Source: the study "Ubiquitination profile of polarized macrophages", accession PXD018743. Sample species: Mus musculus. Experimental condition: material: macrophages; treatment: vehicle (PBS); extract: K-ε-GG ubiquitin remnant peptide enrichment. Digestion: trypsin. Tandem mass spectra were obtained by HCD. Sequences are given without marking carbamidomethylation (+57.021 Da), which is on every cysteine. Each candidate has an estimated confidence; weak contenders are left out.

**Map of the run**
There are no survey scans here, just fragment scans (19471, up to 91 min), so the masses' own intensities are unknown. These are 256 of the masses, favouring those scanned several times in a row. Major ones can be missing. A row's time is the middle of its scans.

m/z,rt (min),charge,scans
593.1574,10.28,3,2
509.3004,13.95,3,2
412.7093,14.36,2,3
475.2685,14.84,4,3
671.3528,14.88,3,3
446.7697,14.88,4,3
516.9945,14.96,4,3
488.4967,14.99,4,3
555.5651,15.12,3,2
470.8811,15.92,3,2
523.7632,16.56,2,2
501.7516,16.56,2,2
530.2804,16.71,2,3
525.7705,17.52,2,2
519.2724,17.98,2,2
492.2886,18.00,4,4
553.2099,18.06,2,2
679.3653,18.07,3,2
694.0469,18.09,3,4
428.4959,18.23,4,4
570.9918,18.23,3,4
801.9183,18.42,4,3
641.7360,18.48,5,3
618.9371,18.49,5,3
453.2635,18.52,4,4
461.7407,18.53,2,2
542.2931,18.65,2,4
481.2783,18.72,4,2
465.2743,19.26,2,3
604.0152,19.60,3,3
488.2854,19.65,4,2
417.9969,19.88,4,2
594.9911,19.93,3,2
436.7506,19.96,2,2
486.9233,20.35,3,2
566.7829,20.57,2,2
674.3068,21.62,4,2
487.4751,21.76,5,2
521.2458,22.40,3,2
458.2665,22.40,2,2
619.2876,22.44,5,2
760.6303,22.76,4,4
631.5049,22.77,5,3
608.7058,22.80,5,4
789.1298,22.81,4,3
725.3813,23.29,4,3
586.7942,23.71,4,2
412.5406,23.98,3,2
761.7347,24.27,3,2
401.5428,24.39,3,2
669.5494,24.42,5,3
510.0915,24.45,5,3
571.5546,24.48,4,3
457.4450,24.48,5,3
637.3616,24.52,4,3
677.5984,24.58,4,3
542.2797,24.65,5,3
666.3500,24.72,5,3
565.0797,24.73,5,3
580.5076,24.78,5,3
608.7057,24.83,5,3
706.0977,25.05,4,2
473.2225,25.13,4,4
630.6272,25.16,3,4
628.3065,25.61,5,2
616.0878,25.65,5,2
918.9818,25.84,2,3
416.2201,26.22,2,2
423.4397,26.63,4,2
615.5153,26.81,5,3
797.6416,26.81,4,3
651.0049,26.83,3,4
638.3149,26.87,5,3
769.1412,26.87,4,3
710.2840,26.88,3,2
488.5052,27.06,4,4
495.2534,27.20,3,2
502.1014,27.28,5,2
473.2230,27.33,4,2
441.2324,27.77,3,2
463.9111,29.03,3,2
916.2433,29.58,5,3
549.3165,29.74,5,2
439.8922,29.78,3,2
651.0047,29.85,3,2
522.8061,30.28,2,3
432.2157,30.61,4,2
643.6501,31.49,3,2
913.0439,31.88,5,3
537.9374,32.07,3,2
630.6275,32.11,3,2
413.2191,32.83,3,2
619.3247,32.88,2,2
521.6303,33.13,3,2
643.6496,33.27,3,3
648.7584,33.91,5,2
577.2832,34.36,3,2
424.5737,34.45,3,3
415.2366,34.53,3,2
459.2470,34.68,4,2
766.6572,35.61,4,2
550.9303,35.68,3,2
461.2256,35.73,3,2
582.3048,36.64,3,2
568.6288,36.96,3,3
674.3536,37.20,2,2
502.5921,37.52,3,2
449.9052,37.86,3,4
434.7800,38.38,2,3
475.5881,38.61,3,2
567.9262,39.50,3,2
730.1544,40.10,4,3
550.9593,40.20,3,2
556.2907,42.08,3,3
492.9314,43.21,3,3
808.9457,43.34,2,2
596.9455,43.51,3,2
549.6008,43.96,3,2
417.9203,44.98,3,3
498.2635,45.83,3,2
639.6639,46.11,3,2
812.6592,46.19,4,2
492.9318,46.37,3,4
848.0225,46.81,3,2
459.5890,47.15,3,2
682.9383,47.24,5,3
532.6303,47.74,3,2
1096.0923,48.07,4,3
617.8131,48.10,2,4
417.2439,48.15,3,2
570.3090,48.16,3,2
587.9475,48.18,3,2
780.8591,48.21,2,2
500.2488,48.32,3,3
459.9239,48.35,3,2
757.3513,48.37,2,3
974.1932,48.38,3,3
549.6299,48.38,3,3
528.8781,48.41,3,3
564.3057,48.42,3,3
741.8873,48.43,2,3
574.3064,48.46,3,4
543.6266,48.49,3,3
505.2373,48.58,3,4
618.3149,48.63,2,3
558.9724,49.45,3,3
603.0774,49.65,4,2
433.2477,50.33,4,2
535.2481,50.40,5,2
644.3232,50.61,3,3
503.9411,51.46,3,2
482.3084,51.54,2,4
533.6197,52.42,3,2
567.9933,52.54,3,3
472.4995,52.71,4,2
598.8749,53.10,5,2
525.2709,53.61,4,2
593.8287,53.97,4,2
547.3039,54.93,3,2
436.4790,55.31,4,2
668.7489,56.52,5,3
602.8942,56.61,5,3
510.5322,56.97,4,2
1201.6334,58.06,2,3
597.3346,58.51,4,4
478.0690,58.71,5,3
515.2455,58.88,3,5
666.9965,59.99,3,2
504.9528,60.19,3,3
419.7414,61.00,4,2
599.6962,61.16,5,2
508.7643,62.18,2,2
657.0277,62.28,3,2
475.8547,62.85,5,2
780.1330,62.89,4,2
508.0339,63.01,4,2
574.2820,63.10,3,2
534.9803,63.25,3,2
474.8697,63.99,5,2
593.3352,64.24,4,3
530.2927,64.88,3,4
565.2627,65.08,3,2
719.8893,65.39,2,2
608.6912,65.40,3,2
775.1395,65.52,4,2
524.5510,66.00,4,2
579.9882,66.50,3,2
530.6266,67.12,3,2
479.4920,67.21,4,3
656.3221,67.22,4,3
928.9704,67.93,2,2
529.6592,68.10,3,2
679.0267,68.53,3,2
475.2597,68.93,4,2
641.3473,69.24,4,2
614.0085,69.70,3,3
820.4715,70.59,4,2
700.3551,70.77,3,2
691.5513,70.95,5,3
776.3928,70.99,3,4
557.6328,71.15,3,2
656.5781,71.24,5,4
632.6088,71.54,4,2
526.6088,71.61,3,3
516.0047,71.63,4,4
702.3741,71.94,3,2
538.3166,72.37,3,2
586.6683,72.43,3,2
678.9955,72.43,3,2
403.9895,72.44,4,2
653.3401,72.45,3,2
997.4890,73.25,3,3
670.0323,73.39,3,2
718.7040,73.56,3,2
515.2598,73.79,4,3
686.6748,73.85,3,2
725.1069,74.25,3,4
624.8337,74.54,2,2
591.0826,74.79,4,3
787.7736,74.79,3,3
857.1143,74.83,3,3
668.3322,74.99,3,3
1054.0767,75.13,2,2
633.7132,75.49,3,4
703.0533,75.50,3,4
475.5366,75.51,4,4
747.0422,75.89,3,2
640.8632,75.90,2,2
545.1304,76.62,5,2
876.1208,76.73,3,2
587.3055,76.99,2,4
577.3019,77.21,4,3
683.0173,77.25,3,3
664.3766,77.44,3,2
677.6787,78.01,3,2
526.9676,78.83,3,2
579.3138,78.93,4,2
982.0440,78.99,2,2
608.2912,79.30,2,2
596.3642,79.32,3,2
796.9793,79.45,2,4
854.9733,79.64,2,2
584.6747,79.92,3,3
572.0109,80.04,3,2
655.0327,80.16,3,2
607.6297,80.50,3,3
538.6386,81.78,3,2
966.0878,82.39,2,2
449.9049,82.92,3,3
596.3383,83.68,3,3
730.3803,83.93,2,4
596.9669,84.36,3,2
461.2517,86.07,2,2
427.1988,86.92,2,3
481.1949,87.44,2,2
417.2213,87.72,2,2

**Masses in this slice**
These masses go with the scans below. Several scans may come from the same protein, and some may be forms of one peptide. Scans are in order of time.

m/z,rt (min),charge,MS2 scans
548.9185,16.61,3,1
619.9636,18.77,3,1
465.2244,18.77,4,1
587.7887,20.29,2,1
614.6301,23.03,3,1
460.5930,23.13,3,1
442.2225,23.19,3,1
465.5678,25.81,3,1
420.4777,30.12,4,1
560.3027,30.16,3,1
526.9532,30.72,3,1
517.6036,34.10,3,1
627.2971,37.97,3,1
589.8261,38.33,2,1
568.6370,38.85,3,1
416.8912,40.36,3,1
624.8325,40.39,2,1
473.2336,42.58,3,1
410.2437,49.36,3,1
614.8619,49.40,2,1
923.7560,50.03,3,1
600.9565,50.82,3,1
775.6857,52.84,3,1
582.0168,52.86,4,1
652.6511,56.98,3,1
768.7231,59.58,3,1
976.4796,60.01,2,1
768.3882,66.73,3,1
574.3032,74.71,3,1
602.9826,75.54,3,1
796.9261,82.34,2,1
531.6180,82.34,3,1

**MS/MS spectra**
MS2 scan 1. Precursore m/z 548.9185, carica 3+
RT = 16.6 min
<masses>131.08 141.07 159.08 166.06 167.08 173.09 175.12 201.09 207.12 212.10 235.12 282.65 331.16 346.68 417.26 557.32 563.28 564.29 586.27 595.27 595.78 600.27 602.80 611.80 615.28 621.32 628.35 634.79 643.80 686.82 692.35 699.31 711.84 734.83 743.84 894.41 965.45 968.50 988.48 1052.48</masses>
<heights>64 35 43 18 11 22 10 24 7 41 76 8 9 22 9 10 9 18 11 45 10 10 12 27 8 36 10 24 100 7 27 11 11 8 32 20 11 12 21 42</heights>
Potential peptides:
1. GTAEPHSASDAGM[+15.9949]K[+114.0429]R | 99%
Peak identities: a2+ at 131.08; b2-H2O+ at 141.07; b2+ at 159.08; int TA at 173.09; y1+ at 175.12; int AE at 201.09; int PH-CO at 207.12; b3-H2O+ at 212.10; int PH at 235.12; y3++ at 282.65; y5++ at 346.68; y2+ at 417.26; y4-CH4SO+ at 557.32; y3+ at 564.29; y10-H2O++ at 586.27; y11-CH4SO++ at 611.80; y4+ at 621.32; y5-CH4SO+ at 628.35; y11-H2O++ at 634.79; y11++ at 643.80; y5+ at 692.35; y12-H2O++ at 699.31; y13-CH4SO++ at 711.84; y13-H2O++ at 734.83; y13++ at 743.84; y7+ at 894.41; y8+ at 965.45; y9-CH4SO+ at 988.48; y9+ at 1052.48

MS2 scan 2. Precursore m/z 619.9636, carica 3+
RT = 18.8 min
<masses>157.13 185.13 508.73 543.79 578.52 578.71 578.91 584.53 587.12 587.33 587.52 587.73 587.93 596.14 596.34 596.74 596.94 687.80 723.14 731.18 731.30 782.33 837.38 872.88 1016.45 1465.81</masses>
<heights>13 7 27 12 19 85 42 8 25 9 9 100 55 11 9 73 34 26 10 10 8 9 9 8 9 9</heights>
Potential peptides:
1. LAGK[+114.0429]GTAEPHSASDAGM[+15.9949]K | 60%
2. none of these | 40%
Peak identities: a2+ at 157.13; b2+ at 185.13; y10++ at 508.73; y14++ at 687.80; y8+ at 782.33; y16++ at 837.38; y10+ at 1016.45

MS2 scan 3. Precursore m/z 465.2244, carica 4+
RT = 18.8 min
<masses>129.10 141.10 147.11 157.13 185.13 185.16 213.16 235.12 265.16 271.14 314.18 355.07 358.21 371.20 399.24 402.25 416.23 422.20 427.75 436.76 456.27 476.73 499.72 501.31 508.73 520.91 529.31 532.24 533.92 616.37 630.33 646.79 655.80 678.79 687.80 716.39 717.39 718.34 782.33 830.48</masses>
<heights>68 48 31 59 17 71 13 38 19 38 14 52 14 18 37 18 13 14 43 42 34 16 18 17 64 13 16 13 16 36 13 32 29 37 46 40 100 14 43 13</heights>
Potential peptides:
1. LAGK[+114.0429]GTAEPHSASDAGM[+15.9949]K | 90%
Peak identities: y1-H2O+ at 129.10; y1+ at 147.11; a2+ at 157.13; b2+ at 185.13; y4-CH4SO+ at 358.21; int AGK[+114.0429] at 371.20; y4+ at 422.20; y10-CH4SO++ at 476.73; y10-H2O++ at 499.72; y10++ at 508.73; y14-CH4SO++ at 655.80; y14-H2O++ at 678.79; y14++ at 687.80; y8-CH4SO+ at 718.34; y8+ at 782.33

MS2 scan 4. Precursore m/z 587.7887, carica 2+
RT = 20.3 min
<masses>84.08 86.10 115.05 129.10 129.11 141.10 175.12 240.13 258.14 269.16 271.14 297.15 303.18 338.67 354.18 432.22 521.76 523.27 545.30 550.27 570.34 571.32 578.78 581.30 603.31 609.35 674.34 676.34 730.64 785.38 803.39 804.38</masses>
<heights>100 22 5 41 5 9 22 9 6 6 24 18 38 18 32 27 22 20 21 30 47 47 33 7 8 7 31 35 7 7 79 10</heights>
Potential peptides:
1. EK[+114.0429]EELEQR | 99%
Peak identities: immonium L/I at 86.10; y1+ at 175.12; y2+ at 303.18; b2-H2O+ at 354.18; y3+ at 432.22; y7++ at 523.27; y4+ at 545.30; precursor-H2O++ at 578.78; y5+ at 674.34; y6-H2O+ at 785.38; y6+ at 803.39

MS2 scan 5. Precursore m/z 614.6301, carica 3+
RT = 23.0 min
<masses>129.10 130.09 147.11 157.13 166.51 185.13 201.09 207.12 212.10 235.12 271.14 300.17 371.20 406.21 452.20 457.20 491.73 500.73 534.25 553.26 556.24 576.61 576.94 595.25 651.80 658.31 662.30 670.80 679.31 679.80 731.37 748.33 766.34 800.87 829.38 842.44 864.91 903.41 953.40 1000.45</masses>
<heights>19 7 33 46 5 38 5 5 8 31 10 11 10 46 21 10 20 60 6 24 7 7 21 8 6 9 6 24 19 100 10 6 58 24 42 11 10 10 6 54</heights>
Relative to scan 3, the neutral mass is about 16.00 Da lighter. Shared peaks include scan 3's b2+ and y1+. Moved by the same mass, divided by the ion's charge: scan 3's y4+ to 406.21, y8+ to 766.34, y10++ to 500.73, y14++ to 679.80.
Potential peptides:
1. LAGK[+114.0429]GTAEPHSASDAGMK | 99%
Peak identities: y1-H2O+ at 129.10; y1-NH3+ at 130.09; y1+ at 147.11; a2+ at 157.13; b2+ at 185.13; int AE at 201.09; int PH-CO at 207.12; int PH at 235.12; int GK[+114.0429] at 300.17; int AGK[+114.0429] at 371.20; y4+ at 406.21; y9++ at 452.20; y10-H2O++ at 491.73; y10++ at 500.73; y15+++ at 534.25; y16+++ at 553.26; y11-H2O++ at 556.24; y17+++ at 576.94; int PHSASD at 595.25; y14-H2O++ at 670.80; y7+ at 679.31; y14++ at 679.80; y8-H2O+ at 748.33; y8+ at 766.34; y15++ at 800.87; y16++ at 829.38; b8+ at 842.44; y17++ at 864.91; y9+ at 903.41; y10+ at 1000.45

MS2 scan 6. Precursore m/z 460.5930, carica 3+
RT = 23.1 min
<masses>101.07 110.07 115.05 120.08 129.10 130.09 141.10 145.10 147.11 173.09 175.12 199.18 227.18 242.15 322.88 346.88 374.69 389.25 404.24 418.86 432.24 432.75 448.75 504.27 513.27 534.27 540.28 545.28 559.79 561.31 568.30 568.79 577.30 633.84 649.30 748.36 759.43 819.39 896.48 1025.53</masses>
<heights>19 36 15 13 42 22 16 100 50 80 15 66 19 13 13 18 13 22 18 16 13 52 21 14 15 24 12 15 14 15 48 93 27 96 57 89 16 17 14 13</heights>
Potential peptides:
1. ILQEHEQIK[+114.0429]K | 99%
Peak identities: immonium Q at 101.07; immonium H at 110.07; y1-H2O+ at 129.10; y1-NH3+ at 130.09; y1+ at 147.11; a2+ at 199.18; b2+ at 227.18; int LQ at 242.15; y2+ at 389.25; y6++ at 448.75; y7-H2O++ at 504.27; y7++ at 513.27; y8-H2O++ at 568.30; y8-NH3++ at 568.79; y8++ at 577.30; y9++ at 633.84; y7+ at 1025.53

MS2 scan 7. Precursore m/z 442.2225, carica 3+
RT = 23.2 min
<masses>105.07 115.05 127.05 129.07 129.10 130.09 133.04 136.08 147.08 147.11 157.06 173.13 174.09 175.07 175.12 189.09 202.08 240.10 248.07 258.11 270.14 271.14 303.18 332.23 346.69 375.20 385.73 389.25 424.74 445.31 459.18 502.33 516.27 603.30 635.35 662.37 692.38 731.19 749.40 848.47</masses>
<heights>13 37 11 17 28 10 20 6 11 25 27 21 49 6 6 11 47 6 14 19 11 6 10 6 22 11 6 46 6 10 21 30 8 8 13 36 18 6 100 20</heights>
Potential peptides:
1. NSSSTVSCLK[+114.0429]K | 99%
Peak identities: y1-H2O+ at 129.10; y1-NH3+ at 130.09; immonium C(cam) at 133.04; int SS-CO at 147.08; y1+ at 147.11; int SS-H2O at 157.06; a2+ at 174.09; int SS at 175.07; int ST at 189.09; b2+ at 202.08; int SC at 248.07; y5++ at 375.20; y2+ at 389.25; y6++ at 424.74; b5-H2O+ at 459.18; y3+ at 502.33; y4+ at 662.37; y5+ at 749.40; y6+ at 848.47

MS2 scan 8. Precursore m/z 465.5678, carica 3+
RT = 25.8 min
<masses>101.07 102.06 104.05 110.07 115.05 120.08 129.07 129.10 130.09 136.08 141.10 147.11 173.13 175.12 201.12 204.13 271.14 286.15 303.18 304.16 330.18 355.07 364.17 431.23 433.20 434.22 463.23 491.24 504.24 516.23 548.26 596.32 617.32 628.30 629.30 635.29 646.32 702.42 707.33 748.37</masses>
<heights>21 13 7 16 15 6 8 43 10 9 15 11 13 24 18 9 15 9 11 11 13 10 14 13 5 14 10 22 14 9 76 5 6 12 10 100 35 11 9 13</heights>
Potential peptides:
1. SK[+114.0429]TSQLSGGMQR as its M+1 isotope | 99%
Peak identities: immonium Q at 101.07; immonium M at 104.05; int GG at 115.05; int LS-CO at 173.13; y1+ at 175.12; int LS at 201.12; y2-NH3+ at 286.15; y2+ at 303.18; b2+ at 330.18; b3+ at 431.23; y3+ at 434.22; y4+ at 491.24; y5+ at 548.26; b5-H2O+ at 628.30; y6+ at 635.29; b5+ at 646.32; y7+ at 748.37

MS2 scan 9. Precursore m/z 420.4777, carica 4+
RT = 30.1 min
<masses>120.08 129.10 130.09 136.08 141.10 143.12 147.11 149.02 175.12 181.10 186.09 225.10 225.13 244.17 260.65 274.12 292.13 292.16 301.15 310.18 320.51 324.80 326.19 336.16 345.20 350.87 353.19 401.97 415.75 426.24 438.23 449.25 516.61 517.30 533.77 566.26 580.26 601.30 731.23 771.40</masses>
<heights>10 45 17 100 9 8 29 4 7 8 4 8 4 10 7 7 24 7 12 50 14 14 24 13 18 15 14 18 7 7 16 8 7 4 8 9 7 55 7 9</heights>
Potential peptides:
1. KSHLAK[+114.0429]EGLYQYK | 98%
Peak identities: y1-H2O+ at 129.10; y1-NH3+ at 130.09; immonium Y at 136.08; y1+ at 147.11; int SH at 225.10; b4-NH3++ at 225.13; b5-NH3++ at 260.65; int YQ at 292.13; y2-H2O+ at 292.16; y4++ at 301.15; y2+ at 310.18; b3-NH3+ at 336.16; b3+ at 353.19; y3+ at 438.23; b4-NH3+ at 449.25; y4+ at 601.30; y6+ at 771.40

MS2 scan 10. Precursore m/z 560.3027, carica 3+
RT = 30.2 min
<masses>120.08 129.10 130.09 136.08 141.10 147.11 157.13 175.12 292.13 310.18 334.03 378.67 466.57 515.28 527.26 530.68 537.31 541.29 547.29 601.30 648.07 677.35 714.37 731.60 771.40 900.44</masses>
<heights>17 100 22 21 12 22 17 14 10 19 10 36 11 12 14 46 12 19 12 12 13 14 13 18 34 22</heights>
Same neutral mass as scan 9, at another charge and at about the same time. The peaks in common include scan 9's y1+, y2+, y4+ and y6+.
Potential peptides:
1. KSHLAK[+114.0429]EGLYQYK | 95%
2. K[+114.0429]SHLAKEGLYQYK | 5%
The peaks do not settle the modification site.
Peak identities for the leading candidate: y1-H2O+ at 129.10; y1-NH3+ at 130.09; immonium Y at 136.08; y1+ at 147.11; y2+ at 310.18; b5+ at 537.31; y4+ at 601.30; y6+ at 771.40; y7+ at 900.44

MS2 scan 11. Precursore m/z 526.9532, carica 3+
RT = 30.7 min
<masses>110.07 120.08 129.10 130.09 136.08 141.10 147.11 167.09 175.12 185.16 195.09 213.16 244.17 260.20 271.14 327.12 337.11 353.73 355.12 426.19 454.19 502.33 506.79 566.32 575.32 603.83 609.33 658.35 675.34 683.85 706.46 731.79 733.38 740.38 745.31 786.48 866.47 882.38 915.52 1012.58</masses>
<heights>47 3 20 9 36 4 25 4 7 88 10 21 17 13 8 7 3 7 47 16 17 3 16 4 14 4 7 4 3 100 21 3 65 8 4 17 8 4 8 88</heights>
Potential peptides:
1. IVCGHPEGGGLK[+114.0429]IK | 99%
Peak identities: immonium H at 110.07; y1-H2O+ at 129.10; y1-NH3+ at 130.09; y1+ at 147.11; int GH-CO at 167.09; a2+ at 185.16; int GH at 195.09; b2+ at 213.16; y2+ at 260.20; int CGH at 355.12; int VCGH at 454.19; y3+ at 502.33; y9++ at 506.79; y10-H2O++ at 566.32; y10++ at 575.32; y11++ at 603.83; y12-NH3++ at 675.34; y12++ at 683.85; y13++ at 733.38; y7+ at 786.48; y8+ at 915.52; y9+ at 1012.58

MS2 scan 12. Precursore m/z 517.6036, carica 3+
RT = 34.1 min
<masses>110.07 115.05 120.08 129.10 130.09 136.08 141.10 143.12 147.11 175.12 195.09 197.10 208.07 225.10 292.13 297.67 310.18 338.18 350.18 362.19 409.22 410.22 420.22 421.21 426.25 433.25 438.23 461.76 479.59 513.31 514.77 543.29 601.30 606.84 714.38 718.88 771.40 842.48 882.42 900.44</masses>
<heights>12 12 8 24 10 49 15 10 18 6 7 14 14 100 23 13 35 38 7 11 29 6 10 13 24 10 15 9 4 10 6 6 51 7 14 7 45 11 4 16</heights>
Compared with scan 9, the neutral mass is about 128.09 Da lighter. Recurring here: that scan's y1+, y2+, y3+, y4+ and y6+. Shifted by that mass: scan 9's b3+ to 225.10 (b2+ here).
Potential peptides:
1. SHLAK[+114.0429]EGLYQYK | 99%
Peak identities: immonium H at 110.07; y1-H2O+ at 129.10; y1-NH3+ at 130.09; immonium Y at 136.08; y1+ at 147.11; a2+ at 197.10; b2+ at 225.10; int YQ at 292.13; y2+ at 310.18; b3+ at 338.18; b4+ at 409.22; y3-H2O+ at 420.22; y3-NH3+ at 421.21; y3+ at 438.23; y4+ at 601.30; y5+ at 714.38; y6+ at 771.40; y7+ at 900.44

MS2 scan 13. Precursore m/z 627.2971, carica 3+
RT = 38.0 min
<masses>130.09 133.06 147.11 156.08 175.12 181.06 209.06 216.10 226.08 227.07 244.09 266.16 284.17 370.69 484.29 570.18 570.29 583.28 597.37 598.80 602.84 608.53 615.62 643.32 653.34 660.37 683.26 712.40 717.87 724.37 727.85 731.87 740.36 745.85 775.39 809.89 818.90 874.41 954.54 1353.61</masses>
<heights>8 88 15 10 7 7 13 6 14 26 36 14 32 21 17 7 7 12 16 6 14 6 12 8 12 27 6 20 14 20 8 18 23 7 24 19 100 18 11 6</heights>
Potential peptides:
1. DQSDDDHLK[+114.0429]DLSLHK | 99%
Peak identities: y1-NH3+ at 130.09; y1+ at 147.11; a2+ at 216.10; b2-H2O+ at 226.08; b2-NH3+ at 227.07; b2+ at 244.09; y2-H2O+ at 266.16; y2+ at 284.17; y4+ at 484.29; y5+ at 597.37; y9++ at 602.84; y6+ at 712.40; y11++ at 717.87; y12++ at 775.39; y13-H2O++ at 809.89; y13++ at 818.90; y14-NH3++ at 874.41; y7+ at 954.54

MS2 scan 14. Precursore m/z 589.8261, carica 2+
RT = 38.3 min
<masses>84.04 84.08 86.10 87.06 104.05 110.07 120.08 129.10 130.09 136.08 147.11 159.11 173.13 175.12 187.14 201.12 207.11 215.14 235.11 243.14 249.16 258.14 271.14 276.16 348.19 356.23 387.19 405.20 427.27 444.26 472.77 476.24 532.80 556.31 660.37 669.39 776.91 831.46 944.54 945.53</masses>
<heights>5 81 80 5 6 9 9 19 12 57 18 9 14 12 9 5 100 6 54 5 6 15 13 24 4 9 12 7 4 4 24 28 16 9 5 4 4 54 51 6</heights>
Potential peptides:
1. AYLK[+114.0429]LAEEK | 99%
Peak identities: immonium E-H2O at 84.04; immonium K-NH3 at 84.08; immonium L/I at 86.10; y1-H2O+ at 129.10; y1-NH3+ at 130.09; immonium Y at 136.08; y1+ at 147.11; a2+ at 207.11; b2+ at 235.11; y2-H2O+ at 258.14; y2+ at 276.16; b3+ at 348.19; int LK[+114.0429] at 356.23; y3-H2O+ at 387.19; y3+ at 405.20; int K[+114.0429]LA at 427.27; y7++ at 472.77; y4+ at 476.24; int K[+114.0429]LAE at 556.31; y6+ at 831.46; y7+ at 944.54

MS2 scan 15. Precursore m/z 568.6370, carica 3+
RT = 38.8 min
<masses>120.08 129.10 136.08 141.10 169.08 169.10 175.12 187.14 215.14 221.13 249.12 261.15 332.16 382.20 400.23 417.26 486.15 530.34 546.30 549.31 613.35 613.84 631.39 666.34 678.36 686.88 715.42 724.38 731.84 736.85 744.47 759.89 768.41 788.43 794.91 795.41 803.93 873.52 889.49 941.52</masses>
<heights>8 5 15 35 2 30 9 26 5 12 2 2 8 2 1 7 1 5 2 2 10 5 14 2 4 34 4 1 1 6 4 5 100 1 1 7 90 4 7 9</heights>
Potential peptides:
1. PAYFQRPENALK[+114.0429]R | 99%
Peak identities: immonium F at 120.08; immonium Y at 136.08; a2+ at 141.10; b2+ at 169.10; y1+ at 175.12; b3+ at 332.16; b6++ at 382.20; y2-NH3+ at 400.23; y2+ at 417.26; y3+ at 530.34; y8++ at 549.31; y9++ at 613.35; y10-NH3++ at 678.36; y10++ at 686.88; y5+ at 715.42; y11-NH3++ at 759.89; y11++ at 768.41; y12-NH3++ at 795.41; y12++ at 803.93; y7+ at 941.52

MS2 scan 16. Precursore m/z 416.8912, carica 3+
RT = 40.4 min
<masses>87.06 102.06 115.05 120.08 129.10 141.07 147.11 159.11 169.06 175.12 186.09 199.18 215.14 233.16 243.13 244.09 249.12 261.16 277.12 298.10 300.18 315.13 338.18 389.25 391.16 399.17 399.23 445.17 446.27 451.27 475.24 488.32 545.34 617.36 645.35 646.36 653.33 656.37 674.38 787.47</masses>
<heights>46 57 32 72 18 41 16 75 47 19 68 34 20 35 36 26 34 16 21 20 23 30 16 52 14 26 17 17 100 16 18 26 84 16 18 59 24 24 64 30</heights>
Potential peptides:
1. ANEFLEVGK[+114.0429]K | 98%
Peak identities: immonium N at 87.06; immonium E at 102.06; immonium F at 120.08; y1-H2O+ at 129.10; y1+ at 147.11; b2-NH3+ at 169.06; b2+ at 186.09; int LE-CO at 215.14; int FL-CO at 233.16; int LE at 243.13; int NE at 244.09; int EF-CO at 249.12; int FL at 261.16; int EF at 277.12; b3-NH3+ at 298.10; b3+ at 315.13; y2+ at 389.25; int NEF at 391.16; int VGK[+114.0429] at 399.23; b4-NH3+ at 445.17; y3+ at 446.27; y4+ at 545.34; y5-H2O+ at 656.37; y5+ at 674.38; y6+ at 787.47

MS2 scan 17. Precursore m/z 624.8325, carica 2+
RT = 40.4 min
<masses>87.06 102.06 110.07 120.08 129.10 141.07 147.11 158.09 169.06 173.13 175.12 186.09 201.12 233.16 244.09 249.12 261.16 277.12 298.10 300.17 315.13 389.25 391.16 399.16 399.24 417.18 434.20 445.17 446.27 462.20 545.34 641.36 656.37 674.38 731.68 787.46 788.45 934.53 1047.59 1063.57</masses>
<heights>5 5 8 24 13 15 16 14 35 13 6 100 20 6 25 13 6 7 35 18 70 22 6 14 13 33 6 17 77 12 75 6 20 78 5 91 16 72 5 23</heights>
The same neutral mass as scan 16, in a different charge state and at about the same time. Shared peaks include scan 16's b2+, b3+, y1+, y2+, y3+, y4+, y5+ and y6+.
Potential peptides:
1. ANEFLEVGK[+114.0429]K | 95%
Peak identities: immonium N at 87.06; immonium E at 102.06; immonium F at 120.08; y1-H2O+ at 129.10; y1+ at 147.11; a2+ at 158.09; b2-NH3+ at 169.06; b2+ at 186.09; int FL-CO at 233.16; int NE at 244.09; int EF-CO at 249.12; int FL at 261.16; int EF at 277.12; b3-NH3+ at 298.10; int GK[+114.0429] at 300.17; b3+ at 315.13; y2+ at 389.25; int NEF at 391.16; int VGK[+114.0429] at 399.24; a4+ at 434.20; b4-NH3+ at 445.17; y3+ at 446.27; b4+ at 462.20; y4+ at 545.34; y5-H2O+ at 656.37; y5+ at 674.38; y6+ at 787.46; y7+ at 934.53; y8+ at 1063.57

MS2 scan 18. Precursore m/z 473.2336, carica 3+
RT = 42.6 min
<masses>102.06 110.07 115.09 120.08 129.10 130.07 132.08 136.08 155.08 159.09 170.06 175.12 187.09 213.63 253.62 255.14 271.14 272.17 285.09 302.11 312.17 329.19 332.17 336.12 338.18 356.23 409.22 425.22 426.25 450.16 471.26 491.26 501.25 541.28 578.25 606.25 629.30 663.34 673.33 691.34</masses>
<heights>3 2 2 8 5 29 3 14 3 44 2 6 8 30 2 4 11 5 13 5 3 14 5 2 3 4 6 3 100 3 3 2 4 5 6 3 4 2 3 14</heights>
Potential peptides:
1. IK[+114.0429]DGYWDPGPR | 99%
Peak identities: immonium Y at 136.08; int PG at 155.08; immonium W at 159.09; y1+ at 175.12; y4++ at 213.63; y2-NH3+ at 255.14; y5++ at 271.14; y2+ at 272.17; int WD at 302.11; y3-NH3+ at 312.17; y3+ at 329.19; int DGY at 336.12; b2+ at 356.23; y4-NH3+ at 409.22; y4+ at 426.25; b3+ at 471.26; y5+ at 541.28; int K[+114.0429]DGY at 578.25; a5+ at 663.34; b5-H2O+ at 673.33; b5+ at 691.34

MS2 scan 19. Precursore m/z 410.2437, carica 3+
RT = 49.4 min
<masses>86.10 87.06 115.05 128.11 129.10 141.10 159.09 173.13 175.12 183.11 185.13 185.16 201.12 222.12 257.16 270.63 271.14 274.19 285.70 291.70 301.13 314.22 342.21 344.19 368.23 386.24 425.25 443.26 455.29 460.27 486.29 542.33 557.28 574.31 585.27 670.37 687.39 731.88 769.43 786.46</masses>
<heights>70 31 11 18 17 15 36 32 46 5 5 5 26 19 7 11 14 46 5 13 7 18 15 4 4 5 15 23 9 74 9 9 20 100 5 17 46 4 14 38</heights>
Potential peptides:
1. VTK[+114.0429]VLNWVR | 99%
Peak identities: immonium L/I at 86.10; immonium N at 87.06; immonium W at 159.09; a2+ at 173.13; y1+ at 175.12; b2-H2O+ at 183.11; b2+ at 201.12; y3-NH3++ at 222.12; y2-NH3+ at 257.16; y2+ at 274.19; int NW at 301.13; int K[+114.0429]V-CO at 314.22; int K[+114.0429]V at 342.21; int TK[+114.0429] at 344.19; b3-H2O+ at 425.25; b3+ at 443.26; int K[+114.0429]VL at 455.29; y3+ at 460.27; b4+ at 542.33; y4-NH3+ at 557.28; y4+ at 574.31; y5-NH3+ at 670.37; y5+ at 687.39; y6-NH3+ at 769.43; y6+ at 786.46

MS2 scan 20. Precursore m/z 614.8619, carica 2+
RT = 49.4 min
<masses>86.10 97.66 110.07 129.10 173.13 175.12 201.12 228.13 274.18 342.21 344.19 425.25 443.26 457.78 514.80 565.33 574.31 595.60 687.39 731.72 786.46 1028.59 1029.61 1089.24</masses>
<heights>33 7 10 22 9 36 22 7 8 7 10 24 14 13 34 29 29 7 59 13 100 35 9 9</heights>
Same neutral mass as scan 19, at another charge and at about the same time. The peaks in common include that scan's b2+, b3+, y1+, y2+, y4+, y5+ and y6+.
Potential peptides:
1. VTK[+114.0429]VLNWVR | 99%
Peak identities: immonium L/I at 86.10; a2+ at 173.13; y1+ at 175.12; b2+ at 201.12; int LN at 228.13; y2+ at 274.18; int K[+114.0429]V at 342.21; int TK[+114.0429] at 344.19; b3-H2O+ at 425.25; b3+ at 443.26; y7++ at 514.80; y8++ at 565.33; y4+ at 574.31; y5+ at 687.39; y6+ at 786.46; y7+ at 1028.59

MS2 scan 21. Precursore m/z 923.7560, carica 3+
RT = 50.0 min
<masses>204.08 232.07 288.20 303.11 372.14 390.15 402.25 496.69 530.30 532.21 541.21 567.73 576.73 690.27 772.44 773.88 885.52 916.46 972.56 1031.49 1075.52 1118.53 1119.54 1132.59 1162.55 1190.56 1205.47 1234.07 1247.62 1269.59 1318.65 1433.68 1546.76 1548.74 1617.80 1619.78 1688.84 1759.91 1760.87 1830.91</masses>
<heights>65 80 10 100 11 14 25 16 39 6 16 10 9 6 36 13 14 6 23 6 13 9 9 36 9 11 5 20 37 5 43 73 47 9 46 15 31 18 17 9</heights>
Potential peptides:
1. CAASGSSSSGSAAAALDADCSLK[+114.0429]QNLR | 99%
Peak identities: a2+ at 204.08; b2+ at 232.07; y2+ at 288.20; b3+ at 303.11; b4-H2O+ at 372.14; b4+ at 390.15; y3+ at 402.25; y4+ at 530.30; y5+ at 772.44; y12++ at 773.88; y6+ at 885.52; y7+ at 972.56; y21++ at 1118.53; y8+ at 1132.59; y23++ at 1190.56; b15-H2O+ at 1205.47; y24++ at 1234.07; y9+ at 1247.62; y25++ at 1269.59; y10+ at 1318.65; y11+ at 1433.68; y12+ at 1546.76; y13+ at 1617.80; y14+ at 1688.84; y16+ at 1830.91

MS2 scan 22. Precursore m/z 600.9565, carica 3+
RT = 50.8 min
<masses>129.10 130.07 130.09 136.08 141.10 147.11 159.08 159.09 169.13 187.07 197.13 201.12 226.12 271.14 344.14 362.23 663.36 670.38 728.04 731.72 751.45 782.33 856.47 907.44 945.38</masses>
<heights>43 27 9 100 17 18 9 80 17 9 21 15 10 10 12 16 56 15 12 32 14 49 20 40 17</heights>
Potential peptides:
1. IK[+114.0429]SLNWYEDNNYK | 90%
Peak identities: y1-H2O+ at 129.10; y1-NH3+ at 130.09; immonium Y at 136.08; y1+ at 147.11; immonium W at 159.09; int SL at 201.12; b5+ at 670.38; y6+ at 782.33; b6+ at 856.47; y7+ at 945.38

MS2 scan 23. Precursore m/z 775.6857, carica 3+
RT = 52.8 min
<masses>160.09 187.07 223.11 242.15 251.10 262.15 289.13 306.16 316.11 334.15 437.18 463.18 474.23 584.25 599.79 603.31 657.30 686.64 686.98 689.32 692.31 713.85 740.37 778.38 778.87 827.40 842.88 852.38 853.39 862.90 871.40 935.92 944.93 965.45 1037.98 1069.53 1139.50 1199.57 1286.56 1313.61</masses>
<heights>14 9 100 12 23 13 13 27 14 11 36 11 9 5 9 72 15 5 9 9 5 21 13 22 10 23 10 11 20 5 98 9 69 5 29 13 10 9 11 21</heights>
Potential peptides:
1. SYWFGEEIDEK[+114.0429]SHPGSSQK | 99%
Peak identities: int GE at 187.07; a2+ at 223.11; b2+ at 251.10; int GEE at 316.11; b3+ at 437.18; int FGEE at 463.18; b4+ at 584.25; y10++ at 599.79; y6+ at 603.31; y11++ at 657.30; y12++ at 713.85; y7+ at 740.37; y13++ at 778.38; y8+ at 827.40; y14++ at 842.88; y15-NH3++ at 862.90; y15++ at 871.40; y16-H2O++ at 935.92; y16++ at 944.93; y17++ at 1037.98; y9+ at 1069.53; y11+ at 1313.61

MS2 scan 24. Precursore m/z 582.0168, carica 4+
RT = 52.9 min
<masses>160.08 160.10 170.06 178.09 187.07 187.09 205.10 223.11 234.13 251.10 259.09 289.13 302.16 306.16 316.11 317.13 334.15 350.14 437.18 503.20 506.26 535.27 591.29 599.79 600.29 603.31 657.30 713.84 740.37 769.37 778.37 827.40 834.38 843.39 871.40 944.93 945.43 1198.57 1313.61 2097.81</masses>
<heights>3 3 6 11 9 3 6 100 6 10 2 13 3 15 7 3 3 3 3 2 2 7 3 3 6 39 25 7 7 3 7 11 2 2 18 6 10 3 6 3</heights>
The same neutral mass as scan 23, at another charge and at about the same time. Recurring here: that scan's y8+, y10++, y11+, y11++, y12++, y13++, y15++ and y16++.
Potential peptides:
1. SYWFGEEIDEK[+114.0429]SHPGSSQK | 99%
Peak identities: int GE at 187.07; int FG at 205.10; a2+ at 223.11; b2+ at 251.10; int EE at 259.09; y6++ at 302.16; int WF-CO at 306.16; int GEE at 316.11; int WF at 334.15; b3+ at 437.18; y5+ at 506.26; y9++ at 535.27; y10++ at 599.79; int IDEK[+114.0429] at 600.29; y6+ at 603.31; y11++ at 657.30; y12++ at 713.84; y7+ at 740.37; y13-H2O++ at 769.37; y13++ at 778.37; y8+ at 827.40; y14-NH3++ at 834.38; y15++ at 871.40; y16++ at 944.93; y16++ 13C at 945.43; y10+ at 1198.57; y11+ at 1313.61

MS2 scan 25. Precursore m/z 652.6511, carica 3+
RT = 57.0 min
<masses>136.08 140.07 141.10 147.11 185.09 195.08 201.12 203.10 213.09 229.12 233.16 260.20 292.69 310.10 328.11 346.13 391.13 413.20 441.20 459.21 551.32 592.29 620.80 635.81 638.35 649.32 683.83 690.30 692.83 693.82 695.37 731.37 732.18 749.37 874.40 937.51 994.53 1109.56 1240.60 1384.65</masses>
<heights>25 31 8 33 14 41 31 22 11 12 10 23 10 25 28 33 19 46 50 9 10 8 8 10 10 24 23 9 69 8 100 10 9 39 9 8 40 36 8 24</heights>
Potential peptides:
1. ETDLLSGMDGK[+114.0429]GSYQLK | 99%
Peak identities: immonium Y at 136.08; y1+ at 147.11; int LS at 201.12; a2+ at 203.10; b2-H2O+ at 213.09; int DL at 229.12; y2+ at 260.20; b3-H2O+ at 328.11; b3+ at 346.13; int SGMD at 391.13; b4-H2O+ at 441.20; b4+ at 459.21; y4+ at 551.32; y10++ at 620.80; y5+ at 638.35; y11++ at 649.32; y12-H2O++ at 683.83; y12++ at 692.83; y6+ at 695.37; y13++ at 749.37; y7+ at 937.51; y8+ at 994.53; y9+ at 1109.56; y10+ at 1240.60; y12+ at 1384.65

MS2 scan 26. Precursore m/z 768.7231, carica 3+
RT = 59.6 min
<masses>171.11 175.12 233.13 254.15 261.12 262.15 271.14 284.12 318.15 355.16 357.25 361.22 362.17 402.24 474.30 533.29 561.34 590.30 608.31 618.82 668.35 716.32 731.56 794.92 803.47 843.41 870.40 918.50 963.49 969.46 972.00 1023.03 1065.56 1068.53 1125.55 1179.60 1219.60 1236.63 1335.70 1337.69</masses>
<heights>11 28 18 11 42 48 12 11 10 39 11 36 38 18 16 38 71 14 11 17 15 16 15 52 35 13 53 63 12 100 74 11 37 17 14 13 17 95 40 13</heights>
Potential peptides:
1. YPTPGEAPGVVGNFN[+0.9840]K[+114.0429]SIVSR | 90%
Peak identities: y1+ at 175.12; a2+ at 233.13; int PGV at 254.15; b2+ at 261.12; y2+ at 262.15; int VGN at 271.14; int PGE at 284.12; int PGEA at 355.16; y3+ at 361.22; b3+ at 362.17; y6++ at 402.24; y4+ at 474.30; y8++ at 533.29; y5+ at 561.34; y9++ at 590.30; y10++ at 618.82; y11++ at 668.35; b7+ at 716.32; y14++ at 794.92; y6+ at 803.47; b9+ at 870.40; y7+ at 918.50; b10+ at 969.46; y18++ at 972.00; y8+ at 1065.56; b11+ at 1068.53; b12+ at 1125.55; y9+ at 1179.60; y10-NH3+ at 1219.60; y10+ at 1236.63; y11+ at 1335.70

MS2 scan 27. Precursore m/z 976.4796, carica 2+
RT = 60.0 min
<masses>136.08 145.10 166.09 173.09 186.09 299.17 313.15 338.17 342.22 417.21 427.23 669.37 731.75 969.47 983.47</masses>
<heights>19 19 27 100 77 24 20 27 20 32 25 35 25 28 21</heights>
Potential peptides:
1. ANLQK[+114.0429]GENPSQYGITAF | 90%
Peak identities: immonium Y at 136.08; int TA-CO at 145.10; y1+ at 166.09; int TA at 173.09; b2+ at 186.09; b3+ at 299.17; int PSQ at 313.15; y3+ at 338.17; b4+ at 427.23; b5+ at 669.37; b8+ at 969.47; y9+ at 983.47

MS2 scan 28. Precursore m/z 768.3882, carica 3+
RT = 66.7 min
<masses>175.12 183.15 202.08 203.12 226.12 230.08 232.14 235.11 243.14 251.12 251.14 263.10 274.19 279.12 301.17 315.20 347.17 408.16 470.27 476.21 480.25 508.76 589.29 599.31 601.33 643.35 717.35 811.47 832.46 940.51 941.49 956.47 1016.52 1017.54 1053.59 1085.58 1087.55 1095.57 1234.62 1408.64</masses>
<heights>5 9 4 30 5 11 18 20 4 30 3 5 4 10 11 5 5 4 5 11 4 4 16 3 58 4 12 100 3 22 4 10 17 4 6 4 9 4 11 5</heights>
Potential peptides:
1. FMECVNLNK[+114.0429]LEPIPTEVR | 90%
Peak identities: y1+ at 175.12; a2+ at 251.12; y2+ at 274.19; b2+ at 279.12; y5++ at 301.17; b3+ at 408.16; int LNK[+114.0429] at 470.27; int NK[+114.0429]LE at 599.31; y5+ at 601.33; y7+ at 811.47; y8+ at 940.51; y9+ at 1053.59

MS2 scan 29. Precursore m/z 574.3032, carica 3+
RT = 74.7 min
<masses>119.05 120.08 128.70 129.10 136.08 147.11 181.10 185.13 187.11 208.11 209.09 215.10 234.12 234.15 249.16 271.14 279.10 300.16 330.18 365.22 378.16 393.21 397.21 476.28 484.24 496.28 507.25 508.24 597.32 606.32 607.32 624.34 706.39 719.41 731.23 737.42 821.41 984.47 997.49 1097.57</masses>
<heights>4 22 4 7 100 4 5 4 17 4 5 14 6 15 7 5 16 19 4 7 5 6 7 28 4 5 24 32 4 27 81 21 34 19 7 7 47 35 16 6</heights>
Potential peptides:
1. QPALDVLYDVMK[+114.0429]SK | 99%
Peak identities: y1-H2O+ at 129.10; immonium Y at 136.08; y1+ at 147.11; int AL at 185.13; int DV-CO at 187.11; b2-H2O+ at 208.11; b2-NH3+ at 209.09; int DV at 215.10; y2+ at 234.15; int YD at 279.10; int ALD at 300.16; int K[+114.0429]S at 330.18; int YDV at 378.16; b4-NH3+ at 393.21; int PALD at 397.21; y3+ at 476.28; y7-NH3++ at 484.24; int PALDV at 496.28; b5-H2O+ at 507.25; b5-NH3+ at 508.24; b6-H2O+ at 606.32; y4+ at 607.32; b6+ at 624.34; y5+ at 706.39; b7-H2O+ at 719.41; b7+ at 737.42; y6+ at 821.41; y7+ at 984.47; b9-H2O+ at 997.49; y8+ at 1097.57

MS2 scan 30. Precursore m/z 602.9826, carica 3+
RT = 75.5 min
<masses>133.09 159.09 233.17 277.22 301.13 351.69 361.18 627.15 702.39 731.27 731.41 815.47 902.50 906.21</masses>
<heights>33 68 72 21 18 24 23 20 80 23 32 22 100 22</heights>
Potential peptides:
1. FLWNCALSIVK[+114.0429]EGR | 90%
Peak identities: immonium W at 159.09; a2+ at 233.17; int WN at 301.13; y5++ at 351.69; y3+ at 361.18; y5+ at 702.39; y6+ at 815.47; y7+ at 902.50

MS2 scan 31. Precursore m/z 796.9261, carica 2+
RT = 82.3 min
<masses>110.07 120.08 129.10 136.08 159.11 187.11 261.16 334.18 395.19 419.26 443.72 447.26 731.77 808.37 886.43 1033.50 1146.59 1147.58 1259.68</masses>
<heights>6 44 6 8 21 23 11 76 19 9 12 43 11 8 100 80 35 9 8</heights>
Potential peptides:
1. SVFLIFPHFCLGR | 99%
Peak identities: immonium H at 110.07; immonium F at 120.08; a2+ at 159.11; b2+ at 187.11; int FL at 261.16; b3+ at 334.18; y6++ at 395.19; a4+ at 419.26; y7++ at 443.72; b4+ at 447.26; y7+ at 886.43; y8+ at 1033.50; y9+ at 1146.59; y10+ at 1259.68

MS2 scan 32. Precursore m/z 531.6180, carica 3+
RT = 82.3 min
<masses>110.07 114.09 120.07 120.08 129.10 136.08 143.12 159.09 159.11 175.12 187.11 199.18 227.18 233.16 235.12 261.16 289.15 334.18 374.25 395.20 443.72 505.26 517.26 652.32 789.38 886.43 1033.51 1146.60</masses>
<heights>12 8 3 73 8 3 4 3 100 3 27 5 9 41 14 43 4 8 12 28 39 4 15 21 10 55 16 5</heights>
Same neutral mass as scan 31, in a different charge state and at about the same time. Recurring here: scan 31's b2+, b3+, y6++, y7+, y7++, y8+ and y9+.
Potential peptides:
1. SVFLIFPHFCLGR | 99%
Peak identities: immonium H at 110.07; immonium F at 120.08; a2+ at 159.11; y1+ at 175.12; b2+ at 187.11; int LI-CO at 199.18; int LI at 227.18; int FL-CO at 233.16; int PH at 235.12; int FL at 261.16; b3+ at 334.18; int FLI at 374.25; y6++ at 395.20; y7++ at 443.72; y4+ at 505.26; y8++ at 517.26; y5+ at 652.32; y6+ at 789.38; y7+ at 886.43; y8+ at 1033.51; y9+ at 1146.60

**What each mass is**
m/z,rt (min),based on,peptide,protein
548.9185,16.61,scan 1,GTAEPHSASDAGM[+15.9949]K[+114.0429]R,Abhd12
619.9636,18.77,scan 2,LAGK[+114.0429]GTAEPHSASDAGM[+15.9949]K (uncertain),"Abhd12, if the peptide is right"
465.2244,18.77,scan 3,LAGK[+114.0429]GTAEPHSASDAGM[+15.9949]K,Abhd12
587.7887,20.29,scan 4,EK[+114.0429]EELEQR,Eif3a
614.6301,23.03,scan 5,LAGK[+114.0429]GTAEPHSASDAGMK,Abhd12
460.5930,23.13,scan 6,ILQEHEQIK[+114.0429]K,Eif3a
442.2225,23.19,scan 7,NSSSTVSCLK[+114.0429]K,Abca1
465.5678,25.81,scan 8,SK[+114.0429]TSQLSGGMQR as its M+1 isotope,Abca1
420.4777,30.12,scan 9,KSHLAK[+114.0429]EGLYQYK,Eif3a
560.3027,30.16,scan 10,KSHLAK[+114.0429]EGLYQYK (site uncertain),Eif3a
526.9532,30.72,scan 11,IVCGHPEGGGLK[+114.0429]IK,Abca1
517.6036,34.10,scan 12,SHLAK[+114.0429]EGLYQYK,Eif3a
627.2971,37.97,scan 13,DQSDDDHLK[+114.0429]DLSLHK,Abca1
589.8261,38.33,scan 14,AYLK[+114.0429]LAEEK,Eif3a
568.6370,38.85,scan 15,PAYFQRPENALK[+114.0429]R,Eif3a
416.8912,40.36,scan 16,ANEFLEVGK[+114.0429]K,Eif3a
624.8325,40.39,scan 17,ANEFLEVGK[+114.0429]K,Eif3a
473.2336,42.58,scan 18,IK[+114.0429]DGYWDPGPR,Abca1
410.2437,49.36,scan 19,VTK[+114.0429]VLNWVR,Eif3a
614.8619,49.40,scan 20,VTK[+114.0429]VLNWVR,Eif3a
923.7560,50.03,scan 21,CAASGSSSSGSAAAALDADCSLK[+114.0429]QNLR,Abhd12
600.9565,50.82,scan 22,IK[+114.0429]SLNWYEDNNYK,Abca1
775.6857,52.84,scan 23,SYWFGEEIDEK[+114.0429]SHPGSSQK,Abca1
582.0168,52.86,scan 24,SYWFGEEIDEK[+114.0429]SHPGSSQK,Abca1
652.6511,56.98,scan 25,ETDLLSGMDGK[+114.0429]GSYQLK,Abca1
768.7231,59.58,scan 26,YPTPGEAPGVVGNFN[+0.9840]K[+114.0429]SIVSR,Abca1
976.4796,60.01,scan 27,ANLQK[+114.0429]GENPSQYGITAF,Abca1
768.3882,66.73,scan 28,FMECVNLNK[+114.0429]LEPIPTEVR,Abca1
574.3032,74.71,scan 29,QPALDVLYDVMK[+114.0429]SK,Eif3a
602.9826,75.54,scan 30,FLWNCALSIVK[+114.0429]EGR,Abca1
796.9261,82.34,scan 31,SVFLIFPHFCLGR,Abca1
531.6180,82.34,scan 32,SVFLIFPHFCLGR,Abca1

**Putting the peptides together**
- Scans 1, 3, 5 and 21: 3 peptides of Lysophosphatidylserine lipase ABHD12 (Abhd12, Q99LR1). These scans cover residues 15-60 of its 398 residues. Scan 2 may belong here too.
- Scans 4, 6, 9, 10, 12, 14, 15, 16, 17, 19, 20 and 29: 9 peptides of Eukaryotic translation initiation factor 3 subunit A (Eif3a, P23116). These scans cover residues 2-38, 63-75, 92-100, 407-415, 590-597 and 624-633 of its 1344 residues.
- Scans 7, 8, 11, 13, 18, 22, 23, 24, 25, 26, 27, 28, 30, 31 and 32: 13 peptides of Phospholipid-transporting ATPase ABCA1 (Abca1, P41233). These scans cover residues 84-104, 307-331, 501-518, 569-579, 863-881, 1028-1039, 1144-1154, 1304-1320, 1616-1632, 1805-1817, 2082-2095 and 2223-2237 of its 2261 residues.